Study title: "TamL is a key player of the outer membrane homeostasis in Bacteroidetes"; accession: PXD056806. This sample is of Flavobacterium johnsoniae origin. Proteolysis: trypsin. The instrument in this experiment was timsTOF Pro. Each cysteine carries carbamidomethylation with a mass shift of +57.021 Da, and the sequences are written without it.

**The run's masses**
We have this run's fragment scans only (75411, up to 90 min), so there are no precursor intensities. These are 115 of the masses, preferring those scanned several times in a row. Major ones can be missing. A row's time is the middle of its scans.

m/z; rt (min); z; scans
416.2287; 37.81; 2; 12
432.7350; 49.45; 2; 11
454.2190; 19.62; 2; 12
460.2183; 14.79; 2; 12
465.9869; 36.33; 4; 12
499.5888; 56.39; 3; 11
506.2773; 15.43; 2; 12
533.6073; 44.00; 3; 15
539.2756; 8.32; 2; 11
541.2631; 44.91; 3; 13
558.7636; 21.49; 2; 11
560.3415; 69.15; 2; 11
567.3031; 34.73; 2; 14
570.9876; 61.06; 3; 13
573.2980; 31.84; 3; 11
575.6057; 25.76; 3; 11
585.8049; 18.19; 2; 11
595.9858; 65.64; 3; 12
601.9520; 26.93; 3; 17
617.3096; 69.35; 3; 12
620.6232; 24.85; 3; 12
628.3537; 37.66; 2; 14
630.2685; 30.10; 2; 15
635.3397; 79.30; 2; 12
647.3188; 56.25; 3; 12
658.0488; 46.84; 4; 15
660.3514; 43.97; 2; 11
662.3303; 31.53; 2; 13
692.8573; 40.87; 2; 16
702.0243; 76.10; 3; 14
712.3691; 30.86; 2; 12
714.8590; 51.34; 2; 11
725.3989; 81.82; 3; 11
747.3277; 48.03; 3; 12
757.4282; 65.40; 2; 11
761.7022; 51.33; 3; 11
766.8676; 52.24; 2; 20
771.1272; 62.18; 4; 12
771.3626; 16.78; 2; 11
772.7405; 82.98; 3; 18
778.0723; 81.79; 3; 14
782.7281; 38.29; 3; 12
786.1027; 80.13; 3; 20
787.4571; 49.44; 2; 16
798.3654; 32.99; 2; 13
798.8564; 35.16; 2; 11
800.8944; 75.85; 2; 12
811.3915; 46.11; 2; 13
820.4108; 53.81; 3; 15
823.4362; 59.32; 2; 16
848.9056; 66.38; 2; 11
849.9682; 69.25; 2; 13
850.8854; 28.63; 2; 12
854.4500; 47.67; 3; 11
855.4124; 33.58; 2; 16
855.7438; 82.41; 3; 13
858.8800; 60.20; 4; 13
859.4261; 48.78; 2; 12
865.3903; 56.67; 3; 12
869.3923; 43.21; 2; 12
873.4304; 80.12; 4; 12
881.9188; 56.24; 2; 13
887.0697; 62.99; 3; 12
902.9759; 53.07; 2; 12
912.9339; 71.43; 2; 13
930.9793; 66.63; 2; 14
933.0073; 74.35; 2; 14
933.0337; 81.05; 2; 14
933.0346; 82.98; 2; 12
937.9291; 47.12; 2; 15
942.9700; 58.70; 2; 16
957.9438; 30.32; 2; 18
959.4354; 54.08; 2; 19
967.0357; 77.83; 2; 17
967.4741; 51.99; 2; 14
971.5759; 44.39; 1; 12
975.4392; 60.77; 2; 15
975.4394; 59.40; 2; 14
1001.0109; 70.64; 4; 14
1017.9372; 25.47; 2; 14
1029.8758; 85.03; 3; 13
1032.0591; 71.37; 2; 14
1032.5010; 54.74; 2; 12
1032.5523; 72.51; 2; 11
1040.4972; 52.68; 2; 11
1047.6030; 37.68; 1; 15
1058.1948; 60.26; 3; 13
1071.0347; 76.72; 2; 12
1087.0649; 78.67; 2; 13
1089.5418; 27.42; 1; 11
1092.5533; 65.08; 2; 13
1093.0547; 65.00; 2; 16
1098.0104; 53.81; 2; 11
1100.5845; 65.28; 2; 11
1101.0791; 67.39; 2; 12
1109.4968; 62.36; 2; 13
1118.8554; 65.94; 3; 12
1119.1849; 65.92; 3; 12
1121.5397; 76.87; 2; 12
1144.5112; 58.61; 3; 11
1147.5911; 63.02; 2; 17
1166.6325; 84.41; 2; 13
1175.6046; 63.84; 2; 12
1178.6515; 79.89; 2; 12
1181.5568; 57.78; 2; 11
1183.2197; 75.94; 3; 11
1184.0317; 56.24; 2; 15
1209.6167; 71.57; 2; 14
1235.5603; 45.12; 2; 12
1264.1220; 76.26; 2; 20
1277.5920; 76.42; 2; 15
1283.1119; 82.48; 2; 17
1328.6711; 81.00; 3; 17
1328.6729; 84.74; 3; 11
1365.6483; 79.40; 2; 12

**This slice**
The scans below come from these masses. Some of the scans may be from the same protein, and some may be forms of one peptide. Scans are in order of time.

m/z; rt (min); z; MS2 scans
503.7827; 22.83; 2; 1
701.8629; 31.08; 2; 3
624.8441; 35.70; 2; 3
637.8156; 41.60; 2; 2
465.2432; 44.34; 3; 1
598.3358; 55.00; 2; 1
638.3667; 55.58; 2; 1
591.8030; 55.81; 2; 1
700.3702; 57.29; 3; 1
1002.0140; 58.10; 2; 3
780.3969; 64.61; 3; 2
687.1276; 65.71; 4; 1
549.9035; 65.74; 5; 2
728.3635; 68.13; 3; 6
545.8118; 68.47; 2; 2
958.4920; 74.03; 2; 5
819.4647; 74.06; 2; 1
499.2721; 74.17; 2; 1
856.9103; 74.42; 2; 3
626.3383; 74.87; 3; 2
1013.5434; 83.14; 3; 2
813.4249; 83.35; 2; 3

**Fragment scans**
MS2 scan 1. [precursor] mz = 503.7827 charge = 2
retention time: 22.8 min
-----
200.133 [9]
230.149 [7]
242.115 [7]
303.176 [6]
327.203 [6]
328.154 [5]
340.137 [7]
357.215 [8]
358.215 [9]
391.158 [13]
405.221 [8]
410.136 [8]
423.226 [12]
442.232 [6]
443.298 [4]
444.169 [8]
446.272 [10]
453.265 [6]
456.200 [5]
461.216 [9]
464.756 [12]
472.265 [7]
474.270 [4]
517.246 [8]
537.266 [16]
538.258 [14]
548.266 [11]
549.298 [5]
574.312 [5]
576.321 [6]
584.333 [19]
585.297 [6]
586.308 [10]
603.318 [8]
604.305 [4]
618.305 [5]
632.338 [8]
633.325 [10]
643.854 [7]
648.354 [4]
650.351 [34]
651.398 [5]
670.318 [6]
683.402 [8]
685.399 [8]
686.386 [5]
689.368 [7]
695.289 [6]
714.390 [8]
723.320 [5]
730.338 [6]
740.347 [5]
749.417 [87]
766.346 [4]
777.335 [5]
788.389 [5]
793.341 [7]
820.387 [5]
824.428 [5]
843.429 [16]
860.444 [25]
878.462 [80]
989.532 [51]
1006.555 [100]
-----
Top hit: KEVINFEK (confidence 99%)
Fragment annotation: 1006.555 (precursor), 749.417 (y6), 878.462 (y7), 650.351 (y5), 860.444 (b7), 584.333 (b5), 537.266 (y4), 843.429 (b7-NH3), 391.158 (internal NFE), 423.226 (y3), 633.325 (y5-NH3), 632.338 (y5-H2O), 714.390 (b6-NH3), 357.215 (b3), 230.149 (a2), 327.203 (internal VIN), 453.265 (b4-NH3), 474.270 (internal VINF)

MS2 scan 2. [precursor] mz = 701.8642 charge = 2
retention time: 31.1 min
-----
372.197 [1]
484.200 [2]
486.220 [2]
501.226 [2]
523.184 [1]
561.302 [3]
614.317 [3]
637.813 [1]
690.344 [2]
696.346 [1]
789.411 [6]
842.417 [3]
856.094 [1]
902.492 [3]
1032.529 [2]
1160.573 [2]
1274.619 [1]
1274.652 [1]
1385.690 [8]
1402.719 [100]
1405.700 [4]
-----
Top hit: KNEEIVESLGER (confidence 99%)
Fragment annotation: 1402.719 (precursor), 789.411 (y7), 614.317 (b5), 561.302 (y5), 902.492 (y8), 842.417 (b7), 690.344 (y6), 1160.573 (y10), 501.226 (b4), 484.200 (b4-NH3), 1274.619 (y11), 696.346 (b6-NH3), 637.813 (y11^2+)

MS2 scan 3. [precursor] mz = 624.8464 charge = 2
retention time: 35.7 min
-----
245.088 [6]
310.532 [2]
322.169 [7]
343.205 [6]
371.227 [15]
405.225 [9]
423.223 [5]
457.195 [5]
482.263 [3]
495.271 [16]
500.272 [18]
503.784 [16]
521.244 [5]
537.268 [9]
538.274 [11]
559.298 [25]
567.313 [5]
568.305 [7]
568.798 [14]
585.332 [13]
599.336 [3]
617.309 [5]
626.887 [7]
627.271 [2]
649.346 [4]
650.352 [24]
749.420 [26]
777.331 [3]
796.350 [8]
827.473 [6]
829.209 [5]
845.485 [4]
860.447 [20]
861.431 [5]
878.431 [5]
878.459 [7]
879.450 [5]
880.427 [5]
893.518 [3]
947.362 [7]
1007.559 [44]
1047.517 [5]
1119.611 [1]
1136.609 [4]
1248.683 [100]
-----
Against scan 1, this peptide measures about 242.13 Da heavier. Shared peaks include scan 1's y3, y4, y5, y6 and y7. Moved by the same mass: scan 1's b3 to 599.336 (b5 here).
Top hit: LEKEVINFEK (confidence 99%)
Fragment annotation: 1248.683 (precursor), 749.420 (y6), 559.298 (y9-H2O^2+), 650.352 (y5), 860.447 (y7-H2O), 500.272 (b4), 503.784 (y8^2+), 495.271 (y8-NH3^2+), 371.227 (b3), 537.268 (y4), 405.225 (b7-NH3^2+), 568.305 (y9^2+), 878.459 (y7), 423.223 (y3), 861.431 (y7-NH3), 482.263 (b4-H2O), 599.336 (b5)

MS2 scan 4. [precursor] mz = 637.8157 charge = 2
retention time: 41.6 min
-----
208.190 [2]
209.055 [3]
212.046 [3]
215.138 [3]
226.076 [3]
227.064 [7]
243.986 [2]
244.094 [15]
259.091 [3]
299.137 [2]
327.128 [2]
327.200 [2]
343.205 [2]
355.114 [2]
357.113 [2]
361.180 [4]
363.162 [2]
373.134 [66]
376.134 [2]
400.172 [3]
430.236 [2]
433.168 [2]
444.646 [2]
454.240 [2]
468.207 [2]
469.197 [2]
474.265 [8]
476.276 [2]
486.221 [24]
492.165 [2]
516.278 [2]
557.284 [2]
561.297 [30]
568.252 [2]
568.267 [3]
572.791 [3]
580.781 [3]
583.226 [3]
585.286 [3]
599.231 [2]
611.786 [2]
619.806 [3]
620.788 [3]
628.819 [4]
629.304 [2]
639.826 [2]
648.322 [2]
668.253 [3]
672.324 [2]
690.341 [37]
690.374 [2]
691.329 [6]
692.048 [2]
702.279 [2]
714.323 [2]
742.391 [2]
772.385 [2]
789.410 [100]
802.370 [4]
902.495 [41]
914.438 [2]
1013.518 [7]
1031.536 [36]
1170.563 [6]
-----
Against scan 2, this peptide measures about 128.10 Da lighter. Recurring here: that scan's y5, y6, y7 and y8. Moved by the same mass: that scan's b4 to 373.134 (b3 here), b5 to 486.221 (b4 here), b7 to 714.323 (b6 here).
Top hit: NEEIVESLGER (confidence 99%)
Fragment annotation: 789.410 (y7), 373.134 (b3), 902.495 (y8), 690.341 (y6), 1031.536 (y9), 561.297 (y5), 486.221 (b4), 244.094 (b2), 474.265 (y4), 227.064 (b2-NH3), 1013.518 (y9-H2O), 361.180 (y3), 628.819 (precursor-H2O^2+), 585.286 (b5), 568.267 (b5-NH3), 259.091 (internal EE), 469.197 (b4-NH3), 629.304 (precursor-NH3^2+), 672.324 (y6-H2O), 772.385 (y7-NH3), 516.278 (y9^2+), 914.438 (b8), 468.207 (b4-H2O), 714.323 (b6)

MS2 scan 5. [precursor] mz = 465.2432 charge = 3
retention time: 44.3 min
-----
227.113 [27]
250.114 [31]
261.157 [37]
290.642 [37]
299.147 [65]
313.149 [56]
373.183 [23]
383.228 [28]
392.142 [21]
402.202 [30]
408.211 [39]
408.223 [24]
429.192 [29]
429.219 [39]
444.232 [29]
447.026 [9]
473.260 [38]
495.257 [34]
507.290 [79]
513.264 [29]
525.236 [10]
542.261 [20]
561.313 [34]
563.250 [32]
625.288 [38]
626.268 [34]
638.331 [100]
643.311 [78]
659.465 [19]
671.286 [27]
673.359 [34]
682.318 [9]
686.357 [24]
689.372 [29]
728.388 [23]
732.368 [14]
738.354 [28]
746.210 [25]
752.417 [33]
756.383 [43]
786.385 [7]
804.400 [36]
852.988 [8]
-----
Top hit: SNDKPTIMVFNK (confidence 99%)
Fragment annotation: 638.331 (y5), 507.290 (y4), 643.311 (b6), 313.149 (b6-H2O^2+), 756.383 (b7), 625.288 (b6-H2O), 261.157 (y2), 626.268 (b6-NH3), 689.372 (internal PTIMVF), 408.223 (y3), 728.388 (a7), 542.261 (b5), 525.236 (b5-NH3)

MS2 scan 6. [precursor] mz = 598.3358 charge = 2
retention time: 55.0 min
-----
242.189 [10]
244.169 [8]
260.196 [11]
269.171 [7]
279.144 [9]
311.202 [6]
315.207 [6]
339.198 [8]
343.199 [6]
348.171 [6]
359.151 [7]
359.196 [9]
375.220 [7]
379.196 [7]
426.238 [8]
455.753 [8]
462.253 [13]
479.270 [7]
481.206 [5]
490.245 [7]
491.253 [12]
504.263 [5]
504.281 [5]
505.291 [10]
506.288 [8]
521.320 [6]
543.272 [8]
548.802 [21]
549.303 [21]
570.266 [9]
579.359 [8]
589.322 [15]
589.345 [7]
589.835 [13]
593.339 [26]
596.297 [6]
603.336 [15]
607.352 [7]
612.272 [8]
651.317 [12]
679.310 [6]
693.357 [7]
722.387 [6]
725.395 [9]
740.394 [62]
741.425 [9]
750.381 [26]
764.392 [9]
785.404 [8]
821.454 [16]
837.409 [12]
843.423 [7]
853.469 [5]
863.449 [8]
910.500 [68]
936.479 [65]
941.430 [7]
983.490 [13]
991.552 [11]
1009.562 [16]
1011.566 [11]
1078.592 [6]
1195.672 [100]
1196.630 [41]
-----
Top hit: VSVGIHLDDLK (confidence 99%)
Fragment annotation: 1195.672 (precursor), 910.500 (y8), 936.479 (b9), 740.394 (y6), 593.339 (b6), 549.303 (y10^2+ M+1), 548.802 (y10^2+), 1009.562 (y9), 821.454 (b8), 603.336 (y5), 589.322 (precursor-H2O^2+), 589.835 (precursor-NH3^2+), 991.552 (y9-H2O), 260.196 (y2), 505.291 (y9^2+), 455.753 (y8^2+), 490.245 (y4), 375.220 (y3), 343.199 (b4), 722.387 (y6-H2O), 1078.592 (y10-H2O), 481.206 (internal HLDD), 853.469 (y7)

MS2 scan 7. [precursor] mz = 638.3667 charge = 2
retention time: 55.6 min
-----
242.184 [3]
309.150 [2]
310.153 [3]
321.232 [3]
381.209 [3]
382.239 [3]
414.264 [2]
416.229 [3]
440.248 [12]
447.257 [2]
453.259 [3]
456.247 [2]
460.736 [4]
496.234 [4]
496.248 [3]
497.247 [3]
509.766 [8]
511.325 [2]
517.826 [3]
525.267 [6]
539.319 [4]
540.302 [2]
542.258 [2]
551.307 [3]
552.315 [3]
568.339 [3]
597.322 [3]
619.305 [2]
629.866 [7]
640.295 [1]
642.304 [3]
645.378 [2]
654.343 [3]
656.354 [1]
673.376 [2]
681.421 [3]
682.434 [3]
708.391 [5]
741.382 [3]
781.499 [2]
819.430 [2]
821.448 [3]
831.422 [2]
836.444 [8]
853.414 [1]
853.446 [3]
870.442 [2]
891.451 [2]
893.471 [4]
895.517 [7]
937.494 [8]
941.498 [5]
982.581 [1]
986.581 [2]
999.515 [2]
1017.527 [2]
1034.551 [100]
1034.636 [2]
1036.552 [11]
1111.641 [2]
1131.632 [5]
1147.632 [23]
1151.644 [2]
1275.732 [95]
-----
Top hit: KLPTQLVDSFK (confidence 99%)
Fragment annotation: 1034.551 (y9), 1147.632 (y10), 440.248 (internal LPTQ), 836.444 (y7), 937.494 (y8), 895.517 (b8), 708.391 (y6), 496.234 (y4), 460.736 (y8-NH3^2+), 381.209 (y3), 382.239 (b7-NH3^2+), 654.343 (internal PTQLVD), 242.184 (b2), 321.232 (b3-H2O), 551.307 (b5-NH3), 568.339 (b5), 681.421 (b6), 1017.527 (y9-NH3), 819.430 (y7-NH3)

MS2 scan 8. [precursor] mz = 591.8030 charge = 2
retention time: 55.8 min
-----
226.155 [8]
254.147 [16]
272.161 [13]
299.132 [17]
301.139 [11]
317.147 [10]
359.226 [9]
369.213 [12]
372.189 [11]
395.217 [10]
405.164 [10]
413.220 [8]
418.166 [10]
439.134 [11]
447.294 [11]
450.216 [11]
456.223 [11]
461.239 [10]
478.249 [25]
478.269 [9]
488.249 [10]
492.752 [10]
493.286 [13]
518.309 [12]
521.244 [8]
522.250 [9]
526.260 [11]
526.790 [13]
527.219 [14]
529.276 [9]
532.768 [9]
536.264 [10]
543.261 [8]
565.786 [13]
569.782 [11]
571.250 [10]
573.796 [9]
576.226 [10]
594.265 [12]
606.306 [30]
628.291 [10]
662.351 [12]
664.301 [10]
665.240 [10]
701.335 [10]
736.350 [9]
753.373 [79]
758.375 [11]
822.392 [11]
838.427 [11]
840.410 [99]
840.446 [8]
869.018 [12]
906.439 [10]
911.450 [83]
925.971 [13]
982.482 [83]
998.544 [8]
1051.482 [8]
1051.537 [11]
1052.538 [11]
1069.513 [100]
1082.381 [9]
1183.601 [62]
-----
Top hit: ISAASFQETTK (confidence 99%)
Fragment annotation: 1069.513 (y10), 840.410 (y7), 982.482 (y9), 911.450 (y8), 753.373 (y6), 606.306 (y5), 478.249 (y4), 254.147 (b3-H2O), 272.161 (b3), 456.223 (y8^2+), 526.260 (y10-H2O^2+), 822.392 (y7-H2O), 317.147 (internal SAAS), 736.350 (y6-NH3)

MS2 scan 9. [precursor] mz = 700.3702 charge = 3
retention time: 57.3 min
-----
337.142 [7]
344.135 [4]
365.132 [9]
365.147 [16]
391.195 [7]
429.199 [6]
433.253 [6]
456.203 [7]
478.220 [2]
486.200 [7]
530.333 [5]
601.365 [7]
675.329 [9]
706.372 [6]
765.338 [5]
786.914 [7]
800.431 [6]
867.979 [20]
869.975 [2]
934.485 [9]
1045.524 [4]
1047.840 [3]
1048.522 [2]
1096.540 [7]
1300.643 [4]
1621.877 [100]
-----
Top hit: SYNLPVGAHLMVENGEKIK (confidence 60%); anything else (confidence 40%)
Fragment annotation: 1621.877 (y15), 867.979 (y16^2+), 365.147 (b3), 391.195 (internal YNL), 800.431 (y7-NH3), 478.220 (b4)

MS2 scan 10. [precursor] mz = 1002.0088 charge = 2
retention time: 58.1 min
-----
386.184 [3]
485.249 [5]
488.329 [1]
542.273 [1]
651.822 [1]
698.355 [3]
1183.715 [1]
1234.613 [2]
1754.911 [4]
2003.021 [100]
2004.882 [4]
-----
Top hit: TFHVGGVAGGISEESSIVTR (confidence 90%)
Fragment annotation: 2003.021 (precursor), 485.249 (b4), 1754.911 (y18), 386.184 (b3), 698.355 (b7), 1234.613 (y12), 542.273 (b5)

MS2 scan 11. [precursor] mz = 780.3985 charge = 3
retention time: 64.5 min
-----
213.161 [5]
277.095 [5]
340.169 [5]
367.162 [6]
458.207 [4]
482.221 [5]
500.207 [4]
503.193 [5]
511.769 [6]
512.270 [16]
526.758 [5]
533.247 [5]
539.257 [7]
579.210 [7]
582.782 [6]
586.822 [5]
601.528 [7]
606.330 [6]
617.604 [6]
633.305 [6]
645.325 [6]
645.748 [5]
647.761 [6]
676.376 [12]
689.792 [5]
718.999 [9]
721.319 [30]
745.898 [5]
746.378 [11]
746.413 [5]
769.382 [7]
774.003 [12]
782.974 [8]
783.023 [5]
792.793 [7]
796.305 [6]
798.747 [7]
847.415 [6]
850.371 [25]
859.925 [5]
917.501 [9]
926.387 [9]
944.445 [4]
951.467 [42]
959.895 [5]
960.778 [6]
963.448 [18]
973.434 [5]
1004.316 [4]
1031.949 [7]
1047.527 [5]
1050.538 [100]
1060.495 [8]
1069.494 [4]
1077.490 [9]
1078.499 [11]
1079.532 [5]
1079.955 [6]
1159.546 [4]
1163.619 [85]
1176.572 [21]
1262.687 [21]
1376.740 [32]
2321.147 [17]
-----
Top hit: RLHDVSQDVIVNIEDCGTLR (confidence 90%)
Fragment annotation: 1050.538 (b9), 1163.619 (b10), 951.467 (b8), 1376.740 (b12), 721.319 (y6), 850.371 (y7), 1176.572 (y10), 1262.687 (b11), 963.448 (y8), 1078.499 (y9 M+1), 1077.490 (y9), 539.257 (y9^2+), 645.325 (y11^2+), 859.925 (y15^2+), 213.161 (internal VI), 1159.546 (y10-NH3)

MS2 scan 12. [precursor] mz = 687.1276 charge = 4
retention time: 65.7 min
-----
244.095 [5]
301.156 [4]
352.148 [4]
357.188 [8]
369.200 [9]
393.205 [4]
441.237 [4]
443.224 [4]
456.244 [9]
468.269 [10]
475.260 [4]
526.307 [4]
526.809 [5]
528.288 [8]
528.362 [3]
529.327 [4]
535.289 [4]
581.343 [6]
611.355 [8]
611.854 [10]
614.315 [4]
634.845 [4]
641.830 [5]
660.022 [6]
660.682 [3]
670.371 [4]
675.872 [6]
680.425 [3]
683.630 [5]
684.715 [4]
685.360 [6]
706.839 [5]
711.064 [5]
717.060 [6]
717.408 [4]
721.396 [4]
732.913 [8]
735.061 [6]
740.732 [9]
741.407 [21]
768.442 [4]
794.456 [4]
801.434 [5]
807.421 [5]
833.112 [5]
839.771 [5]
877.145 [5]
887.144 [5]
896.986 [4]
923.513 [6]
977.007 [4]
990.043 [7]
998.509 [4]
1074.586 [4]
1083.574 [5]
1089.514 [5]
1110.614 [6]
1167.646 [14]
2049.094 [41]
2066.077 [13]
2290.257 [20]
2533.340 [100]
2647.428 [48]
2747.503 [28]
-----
Top hit: VLNEAAVAGKVDDLEGLKENVIVGHR (confidence 99%)
Fragment annotation: 2533.340 (y24), 2049.094 (y19), 2290.257 (y22), 1167.646 (b12), 2066.077 (b20), 468.269 (y4), 611.854 (y11^2+ M+1), 369.200 (y3), 456.244 (b4), 611.355 (y11^2+), 923.513 (y8), 675.872 (y12^2+), 581.343 (y5), 660.022 (y18^3+), 807.421 (b9-H2O), 641.830 (b13^2+), 526.809 (b11^2+), 244.095 (internal NE), 896.986 (y16^2+), 794.456 (y7), 526.307 (y9^2+), 1074.586 (y20^2+), 680.425 (y6)

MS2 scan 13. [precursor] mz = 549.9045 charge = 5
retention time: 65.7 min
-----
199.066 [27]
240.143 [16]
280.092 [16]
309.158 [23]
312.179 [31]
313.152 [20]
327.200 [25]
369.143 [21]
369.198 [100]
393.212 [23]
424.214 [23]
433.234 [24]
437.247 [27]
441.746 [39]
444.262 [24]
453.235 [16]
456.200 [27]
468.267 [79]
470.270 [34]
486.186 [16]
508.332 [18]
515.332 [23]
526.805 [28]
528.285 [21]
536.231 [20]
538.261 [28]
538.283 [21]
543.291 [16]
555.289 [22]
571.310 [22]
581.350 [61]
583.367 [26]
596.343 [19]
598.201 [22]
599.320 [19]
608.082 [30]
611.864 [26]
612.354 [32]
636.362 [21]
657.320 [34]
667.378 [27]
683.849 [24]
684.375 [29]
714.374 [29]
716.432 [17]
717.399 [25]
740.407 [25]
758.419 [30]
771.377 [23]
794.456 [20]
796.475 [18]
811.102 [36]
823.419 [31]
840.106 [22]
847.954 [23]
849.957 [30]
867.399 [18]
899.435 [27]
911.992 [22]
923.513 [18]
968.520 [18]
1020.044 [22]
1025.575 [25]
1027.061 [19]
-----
Same neutral mass as scan 12, at another charge and at about the same time. Shared peaks include that scan's b11^2+, y3, y4, y5, y7 and y8.
Top hit: VLNEAAVAGKVDDLEGLKENVIVGHR (confidence 90%)
Fragment annotation: 369.198 (y3), 468.267 (y4), 581.350 (y5), 312.179 (y2), 526.805 (b11^2+), 667.378 (y12-NH3^2+), 327.200 (b3), 740.407 (y21^3+), 847.954 (b17^2+), 911.992 (b18^2+), 794.456 (y7), 923.513 (y8)

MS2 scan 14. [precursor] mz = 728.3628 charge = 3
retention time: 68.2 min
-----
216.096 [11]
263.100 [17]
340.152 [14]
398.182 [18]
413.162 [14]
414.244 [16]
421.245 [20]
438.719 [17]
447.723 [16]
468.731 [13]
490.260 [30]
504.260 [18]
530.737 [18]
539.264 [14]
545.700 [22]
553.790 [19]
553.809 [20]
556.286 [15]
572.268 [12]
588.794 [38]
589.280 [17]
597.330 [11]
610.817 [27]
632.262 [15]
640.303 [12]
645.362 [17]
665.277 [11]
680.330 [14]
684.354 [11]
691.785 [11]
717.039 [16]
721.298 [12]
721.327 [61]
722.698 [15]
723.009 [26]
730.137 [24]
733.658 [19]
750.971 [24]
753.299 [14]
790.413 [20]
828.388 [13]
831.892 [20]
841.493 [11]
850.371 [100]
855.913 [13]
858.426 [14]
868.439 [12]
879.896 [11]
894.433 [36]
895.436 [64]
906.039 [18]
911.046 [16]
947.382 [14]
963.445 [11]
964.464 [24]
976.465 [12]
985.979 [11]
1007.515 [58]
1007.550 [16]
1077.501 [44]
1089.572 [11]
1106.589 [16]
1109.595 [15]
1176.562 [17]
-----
Compared with scan 11, the neutral mass is about 156.11 Da lighter. Shared peaks include that scan's y6, y7, y8, y9, y9^2+ and y10. Moved by the same mass: scan 11's b9 to 894.433 (b8 here), b10 to 1007.515 (b9 here), b11 to 1106.589 (b10 here).
Top hit: LHDVSQDVIVNIEDCGTLR (confidence 90%)
Fragment annotation: 850.371 (y7), 721.327 (y6), 1007.515 (b9), 1077.501 (y9), 588.794 (y10^2+), 894.433 (b8), 610.817 (b11^2+), 553.790 (b10^2+), 398.182 (b7^2+), 504.260 (b9^2+), 530.737 (y9-NH3^2+), 589.280 (y5-NH3), 1176.562 (y10), 438.719 (b8-H2O^2+), 1106.589 (b10), 447.723 (b8^2+), 722.698 (precursor-NH3^3+), 680.330 (b6), 539.264 (y9^2+), 963.445 (y8), 1089.572 (b10-NH3), 216.096 (internal SQ)

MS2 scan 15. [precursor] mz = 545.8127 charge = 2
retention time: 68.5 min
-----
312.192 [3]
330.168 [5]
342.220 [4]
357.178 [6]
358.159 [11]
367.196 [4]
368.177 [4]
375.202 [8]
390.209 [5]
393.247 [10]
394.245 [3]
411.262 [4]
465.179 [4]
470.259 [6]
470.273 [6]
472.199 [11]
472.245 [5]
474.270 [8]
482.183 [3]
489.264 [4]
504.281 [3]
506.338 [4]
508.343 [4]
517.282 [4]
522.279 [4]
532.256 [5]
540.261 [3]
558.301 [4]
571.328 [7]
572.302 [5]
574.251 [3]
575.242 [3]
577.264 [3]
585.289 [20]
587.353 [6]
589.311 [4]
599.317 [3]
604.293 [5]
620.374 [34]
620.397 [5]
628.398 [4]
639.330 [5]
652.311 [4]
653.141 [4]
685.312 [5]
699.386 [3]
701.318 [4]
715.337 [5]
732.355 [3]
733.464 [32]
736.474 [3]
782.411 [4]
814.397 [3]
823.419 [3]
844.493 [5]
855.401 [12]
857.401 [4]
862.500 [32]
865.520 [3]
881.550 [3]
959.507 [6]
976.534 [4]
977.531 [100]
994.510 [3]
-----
Top hit: IDEINLFVK (confidence 99%)
Fragment annotation: 977.531 (y8), 620.374 (y5), 862.500 (y7), 733.464 (y6), 585.289 (b5), 358.159 (b3), 472.199 (internal DEIN), 393.247 (y3), 474.270 (internal NLFV), 375.202 (internal NLF), 357.178 (internal EIN), 470.259 (internal EINL), 959.507 (y8-H2O), 330.168 (a3), 844.493 (y7-H2O), 506.338 (y4), 489.264 (y8^2+)

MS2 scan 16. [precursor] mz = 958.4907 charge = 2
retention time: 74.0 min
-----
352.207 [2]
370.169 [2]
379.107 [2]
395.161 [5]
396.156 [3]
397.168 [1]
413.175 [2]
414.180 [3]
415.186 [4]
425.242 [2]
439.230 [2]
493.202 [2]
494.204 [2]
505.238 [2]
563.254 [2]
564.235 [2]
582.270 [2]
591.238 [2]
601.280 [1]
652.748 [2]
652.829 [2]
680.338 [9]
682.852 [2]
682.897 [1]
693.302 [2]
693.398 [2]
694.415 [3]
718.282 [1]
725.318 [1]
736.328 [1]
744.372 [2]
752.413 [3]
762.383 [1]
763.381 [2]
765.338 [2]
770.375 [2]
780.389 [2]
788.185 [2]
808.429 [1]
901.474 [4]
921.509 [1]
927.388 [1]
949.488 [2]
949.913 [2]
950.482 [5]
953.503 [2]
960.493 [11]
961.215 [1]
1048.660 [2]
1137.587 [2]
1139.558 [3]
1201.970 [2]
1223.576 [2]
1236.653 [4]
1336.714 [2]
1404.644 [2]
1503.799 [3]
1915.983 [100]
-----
Top hit: NPSNPAVVSEIDGVVSFGK (confidence 90%)
Fragment annotation: 1915.983 (precursor), 680.338 (b7), 395.161 (b4-H2O), 1236.653 (y12), 901.474 (y18^2+), 415.186 (internal EIDG), 396.156 (b4-NH3), 752.413 (y15^2+), 1503.799 (y15), 949.488 (precursor-H2O^2+), 493.202 (b5-NH3), 563.254 (b6-H2O), 564.235 (b6-NH3), 693.398 (y7), 1223.576 (b12), 413.175 (b4), 1137.587 (y11), 808.429 (y8), 921.509 (y9), 762.383 (b8-NH3)

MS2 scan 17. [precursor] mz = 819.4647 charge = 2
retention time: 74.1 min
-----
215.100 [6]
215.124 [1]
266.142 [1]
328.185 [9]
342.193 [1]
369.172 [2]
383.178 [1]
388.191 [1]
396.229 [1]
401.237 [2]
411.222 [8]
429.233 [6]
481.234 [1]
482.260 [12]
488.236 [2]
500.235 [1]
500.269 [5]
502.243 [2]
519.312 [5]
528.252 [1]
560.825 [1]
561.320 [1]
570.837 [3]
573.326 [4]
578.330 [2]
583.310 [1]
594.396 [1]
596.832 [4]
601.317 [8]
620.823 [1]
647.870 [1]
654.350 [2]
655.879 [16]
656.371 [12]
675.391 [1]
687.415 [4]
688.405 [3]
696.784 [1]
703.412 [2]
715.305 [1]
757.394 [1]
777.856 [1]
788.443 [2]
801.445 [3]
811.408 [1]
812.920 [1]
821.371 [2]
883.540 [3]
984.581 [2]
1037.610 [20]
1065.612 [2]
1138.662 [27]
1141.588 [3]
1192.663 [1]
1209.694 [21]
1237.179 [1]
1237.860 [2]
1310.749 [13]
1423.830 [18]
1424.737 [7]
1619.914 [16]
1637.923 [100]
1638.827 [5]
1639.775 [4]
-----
Top hit: DVITATAT[-18.0106]PVLQGITR (confidence 70%); anything else (confidence 30%)
Fragment annotation: 1637.923 (precursor), 1138.662 (y11), 1209.694 (y12), 1037.610 (y10), 1423.830 (y14), 655.879 (y13^2+), 1310.749 (y13), 482.260 (b5-H2O), 328.185 (b3), 601.317 (b6), 411.222 (b4-H2O), 429.233 (b4), 215.100 (b2), 519.312 (y10^2+), 500.269 (b5), 596.832 (y12-NH3^2+), 687.415 (y6), 573.326 (a6), 883.540 (y8), 654.350 (b7-H2O), 401.237 (a4), 703.412 (y14-H2O^2+), 1192.663 (b12), 583.310 (b6-H2O), 561.320 (y11-NH3^2+), 560.825 (y11-H2O^2+)

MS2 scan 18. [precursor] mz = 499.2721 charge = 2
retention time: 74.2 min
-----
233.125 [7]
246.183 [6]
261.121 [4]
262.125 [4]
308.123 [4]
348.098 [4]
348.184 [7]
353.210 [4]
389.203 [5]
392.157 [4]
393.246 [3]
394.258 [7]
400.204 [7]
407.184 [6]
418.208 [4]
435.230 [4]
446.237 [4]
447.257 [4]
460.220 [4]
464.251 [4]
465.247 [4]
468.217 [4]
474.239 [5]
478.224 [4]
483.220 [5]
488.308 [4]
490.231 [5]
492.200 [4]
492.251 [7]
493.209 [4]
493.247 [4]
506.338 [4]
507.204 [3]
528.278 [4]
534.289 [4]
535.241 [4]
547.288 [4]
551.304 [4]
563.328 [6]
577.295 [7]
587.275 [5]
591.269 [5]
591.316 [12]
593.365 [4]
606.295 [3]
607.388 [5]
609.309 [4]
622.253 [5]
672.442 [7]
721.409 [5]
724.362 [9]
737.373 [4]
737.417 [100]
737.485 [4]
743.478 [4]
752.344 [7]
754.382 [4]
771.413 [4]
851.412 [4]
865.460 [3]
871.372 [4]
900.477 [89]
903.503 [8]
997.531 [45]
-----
Top hit: PYGSSIFVK (confidence 99%)
Fragment annotation: 737.417 (y7), 900.477 (y8), 997.531 (precursor), 233.125 (a2), 246.183 (y2), 587.275 (b6-H2O), 506.338 (y4), 447.257 (internal SIFV), 308.123 (internal YGS), 593.365 (y5), 261.121 (b2), 492.200 (b5), 393.246 (y3)

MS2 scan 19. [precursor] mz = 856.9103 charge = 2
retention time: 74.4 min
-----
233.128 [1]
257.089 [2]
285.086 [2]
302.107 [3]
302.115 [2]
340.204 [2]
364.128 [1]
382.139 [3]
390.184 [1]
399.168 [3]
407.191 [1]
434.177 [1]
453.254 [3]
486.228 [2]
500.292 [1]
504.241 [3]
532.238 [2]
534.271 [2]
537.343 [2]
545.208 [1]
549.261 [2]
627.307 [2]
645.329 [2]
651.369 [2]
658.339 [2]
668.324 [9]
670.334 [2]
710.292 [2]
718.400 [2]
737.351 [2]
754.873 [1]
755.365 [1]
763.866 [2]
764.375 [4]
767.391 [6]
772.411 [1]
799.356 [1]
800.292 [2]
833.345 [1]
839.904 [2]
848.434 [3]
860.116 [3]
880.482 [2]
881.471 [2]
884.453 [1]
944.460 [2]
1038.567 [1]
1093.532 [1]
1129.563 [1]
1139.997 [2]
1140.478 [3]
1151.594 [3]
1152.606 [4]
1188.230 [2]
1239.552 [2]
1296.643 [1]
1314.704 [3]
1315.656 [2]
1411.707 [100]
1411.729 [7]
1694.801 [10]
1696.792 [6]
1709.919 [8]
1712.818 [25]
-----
Top hit: WDPYN[+0.9840]GVIVSEFTGK (confidence 95%)
Fragment annotation: 1411.707 (y13), 1712.818 (precursor), 668.324 (y6), 767.391 (y7), 1152.606 (y11 M+1), 1151.594 (y11), 399.168 (b3), 880.482 (y8), 763.866 (y14^2+), 532.238 (internal PYN[+0.9840]GV), 302.115 (b2), 1296.643 (y12-H2O), 755.365 (y14-NH3^2+), 754.873 (y14-H2O^2+), 833.345 (b7)

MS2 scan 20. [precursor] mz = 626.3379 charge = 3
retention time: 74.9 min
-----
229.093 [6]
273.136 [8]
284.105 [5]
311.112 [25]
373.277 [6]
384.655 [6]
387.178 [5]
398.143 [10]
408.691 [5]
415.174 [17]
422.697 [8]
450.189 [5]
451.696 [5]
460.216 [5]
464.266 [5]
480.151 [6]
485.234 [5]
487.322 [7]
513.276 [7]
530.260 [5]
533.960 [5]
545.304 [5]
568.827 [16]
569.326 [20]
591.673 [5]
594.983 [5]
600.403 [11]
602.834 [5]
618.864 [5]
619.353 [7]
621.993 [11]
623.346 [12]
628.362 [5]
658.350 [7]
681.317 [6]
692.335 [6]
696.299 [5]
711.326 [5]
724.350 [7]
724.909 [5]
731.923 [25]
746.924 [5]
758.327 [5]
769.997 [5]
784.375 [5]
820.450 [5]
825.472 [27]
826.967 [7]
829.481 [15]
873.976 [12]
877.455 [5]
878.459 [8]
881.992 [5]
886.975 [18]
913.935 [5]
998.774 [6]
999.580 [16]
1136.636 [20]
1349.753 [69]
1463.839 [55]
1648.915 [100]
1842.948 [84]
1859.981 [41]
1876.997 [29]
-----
Top hit: NNWLNVHGLNDINLLK (confidence 99%)
Fragment annotation: 1648.915 (y14), 1349.753 (y12), 1876.997 (precursor), 731.923 (y13^2+), 1136.636 (y10), 569.326 (y10^2+ M+1), 415.174 (b3), 999.580 (y9), 568.827 (y10^2+), 829.481 (y7), 600.403 (y5), 398.143 (b3-NH3), 487.322 (y4), 724.350 (b6-NH3), 229.093 (b2), 373.277 (y3), 387.178 (a3), 881.992 (y15^2+)

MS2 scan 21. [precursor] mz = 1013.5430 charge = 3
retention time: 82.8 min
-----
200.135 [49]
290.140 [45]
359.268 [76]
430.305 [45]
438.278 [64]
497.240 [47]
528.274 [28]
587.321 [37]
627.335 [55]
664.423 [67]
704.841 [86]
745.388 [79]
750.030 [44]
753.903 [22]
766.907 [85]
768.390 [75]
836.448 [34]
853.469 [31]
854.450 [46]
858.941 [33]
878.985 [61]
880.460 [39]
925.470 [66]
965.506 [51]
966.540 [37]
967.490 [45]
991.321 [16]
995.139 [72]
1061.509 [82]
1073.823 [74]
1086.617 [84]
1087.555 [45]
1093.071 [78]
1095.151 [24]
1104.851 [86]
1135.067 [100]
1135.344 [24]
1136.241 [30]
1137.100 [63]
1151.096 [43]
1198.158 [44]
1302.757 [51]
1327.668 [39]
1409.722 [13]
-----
Top hit: VALQ[+0.9840]DVINPLTNEVMVQSGQQITEAIVK (confidence 70%); VALQDVINPLTNEVMVQSGQQITEAIVK isolated at M+1 (confidence 5%); anything else (confidence 25%)
Fragment annotation (best match): 1086.617 (y10), 1093.071 (y20^2+), 359.268 (y3), 627.335 (b6), 854.450 (b8), 430.305 (y4), 880.460 (y16^2+), 587.321 (y11^2+), 836.448 (b8-H2O), 528.274 (b5)

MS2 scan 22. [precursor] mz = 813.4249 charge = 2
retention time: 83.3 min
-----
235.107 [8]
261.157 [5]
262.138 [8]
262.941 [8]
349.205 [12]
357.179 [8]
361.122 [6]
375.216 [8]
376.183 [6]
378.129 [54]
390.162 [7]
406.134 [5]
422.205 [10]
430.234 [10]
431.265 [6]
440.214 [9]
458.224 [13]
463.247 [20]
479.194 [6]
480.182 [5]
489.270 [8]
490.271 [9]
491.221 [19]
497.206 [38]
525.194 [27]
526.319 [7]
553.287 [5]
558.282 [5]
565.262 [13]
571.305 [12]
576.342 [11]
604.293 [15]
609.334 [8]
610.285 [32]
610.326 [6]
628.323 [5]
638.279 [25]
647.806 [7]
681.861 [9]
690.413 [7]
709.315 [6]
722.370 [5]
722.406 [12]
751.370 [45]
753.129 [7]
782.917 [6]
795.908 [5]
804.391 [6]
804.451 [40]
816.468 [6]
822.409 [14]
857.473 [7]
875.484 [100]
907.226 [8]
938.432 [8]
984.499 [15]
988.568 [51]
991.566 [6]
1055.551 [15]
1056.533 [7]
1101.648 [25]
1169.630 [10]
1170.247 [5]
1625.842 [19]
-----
Top hit: FDDFLLADILNTTK (confidence 99%)
Fragment annotation: 875.484 (y8), 378.129 (b3), 988.568 (y9), 751.370 (b6), 804.451 (y7), 497.206 (a4), 610.285 (a5), 525.194 (b4), 638.279 (b5), 1101.648 (y10), 463.247 (y4), 1625.842 (precursor), 822.409 (b7), 349.205 (y3), 576.342 (y5), 489.270 (internal DFLL), 235.107 (a2), 857.473 (y8-H2O), 376.183 (internal DFL), 804.391 (b7-H2O)

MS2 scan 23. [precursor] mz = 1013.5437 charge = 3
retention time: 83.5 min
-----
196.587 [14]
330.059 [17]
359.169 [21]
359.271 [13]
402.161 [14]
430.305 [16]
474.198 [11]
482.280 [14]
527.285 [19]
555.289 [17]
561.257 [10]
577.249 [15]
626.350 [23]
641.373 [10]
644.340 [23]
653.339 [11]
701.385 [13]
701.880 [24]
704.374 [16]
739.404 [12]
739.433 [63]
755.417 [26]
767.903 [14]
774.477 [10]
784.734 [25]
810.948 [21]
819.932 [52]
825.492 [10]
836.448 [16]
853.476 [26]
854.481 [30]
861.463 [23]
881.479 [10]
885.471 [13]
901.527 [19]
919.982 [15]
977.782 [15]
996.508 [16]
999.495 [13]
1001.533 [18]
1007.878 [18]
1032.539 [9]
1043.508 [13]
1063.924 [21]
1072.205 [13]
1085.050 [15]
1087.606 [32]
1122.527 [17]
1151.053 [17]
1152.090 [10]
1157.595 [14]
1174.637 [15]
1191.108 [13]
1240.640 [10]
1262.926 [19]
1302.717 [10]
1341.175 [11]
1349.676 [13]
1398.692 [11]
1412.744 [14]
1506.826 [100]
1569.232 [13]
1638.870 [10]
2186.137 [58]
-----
Top hit: VALQDVINPLTNEVMVQSGQ[+0.9840]QITEAIVK (confidence 75%); VALQDVINPLTNEVMVQSGQQ[+0.9840]ITEAIVK (confidence 10%); anything else (confidence 15%)
Fragment annotation (best match): 1506.826 (b14), 739.433 (b7), 2186.137 (y20), 1087.606 (y10), 853.476 (b8), 626.350 (b6), 901.527 (y8), 527.285 (b5), 1007.878 (precursor-NH3^3+), 430.305 (y4), 836.448 (b8-NH3), 1085.050 (y20-NH3^2+), 1174.637 (y11), 402.161 (internal QSGQ[+0.9840]), 1157.595 (y11-NH3), 359.271 (y3), 701.385 (y13^2+)

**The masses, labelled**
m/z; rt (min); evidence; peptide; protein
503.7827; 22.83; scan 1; KEVINFEK; hflX
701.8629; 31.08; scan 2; KNEEIVESLGER; rpoC
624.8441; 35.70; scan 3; LEKEVINFEK; hflX
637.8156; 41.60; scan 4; NEEIVESLGER; rpoC
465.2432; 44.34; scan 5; SNDKPTIMVFNK; hflX
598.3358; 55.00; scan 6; VSVGIHLDDLK; Ribonucleoside-diphosphate reductase (A0A1M5T9S9)
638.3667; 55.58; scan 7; KLPTQLVDSFK; hflX
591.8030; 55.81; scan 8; ISAASFQETTK; rpoC
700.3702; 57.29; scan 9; SYNLPVGAHLMVENGEKIK (uncertain); rpoC, if the peptide is right
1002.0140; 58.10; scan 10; TFHVGGVAGGISEESSIVTR; rpoC
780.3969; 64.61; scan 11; RLHDVSQDVIVNIEDCGTLR; rpoC
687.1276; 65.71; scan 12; VLNEAAVAGKVDDLEGLKENVIVGHR; rpoC
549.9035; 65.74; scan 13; VLNEAAVAGKVDDLEGLKENVIVGHR; rpoC
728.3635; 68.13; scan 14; LHDVSQDVIVNIEDCGTLR; rpoC
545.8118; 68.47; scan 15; IDEINLFVK; hflX
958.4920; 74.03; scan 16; NPSNPAVVSEIDGVVSFGK; rpoC
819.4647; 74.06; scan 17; DVITATAT[-18.0106]PVLQGITR (uncertain); rpoC, if the peptide is right
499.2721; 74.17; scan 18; PYGSSIFVK; rpoC
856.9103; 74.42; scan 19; WDPYN[+0.9840]GVIVSEFTGK; rpoC
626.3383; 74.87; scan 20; NNWLNVHGLNDINLLK; corA
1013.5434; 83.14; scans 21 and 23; VALQDVINPLTNEVMVQSGQ[+0.9840]QITEAIVK (site uncertain); rpoC
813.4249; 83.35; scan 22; FDDFLLADILNTTK; corA

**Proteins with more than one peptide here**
- Scans 1, 3, 5, 7 and 15: 5 peptides of GTPase HflX (hflX, A5FKR3). These scans cover residues 2-11, 67-75, 259-269 and 308-319 of its 409 residues.
- Scans 2, 4, 8, 10, 11, 12, 13, 14, 16, 18, 19 and 23: 11 peptides of DNA-directed RNA polymerase subunit beta' (rpoC, A5FIJ4). These scans cover residues 814-833, 842-853, 858-885, 949-968, 1018-1026, 1040-1054, 1156-1174 and 1367-1403 of its 1436 residues. Scans 9, 17 and 21 may belong here too.
- Scans 20 and 22: 2 peptides of Magnesium transport protein CorA (corA, A0A1M5M5I4). These scans cover residues 60-75 and 83-96 of its 357 residues.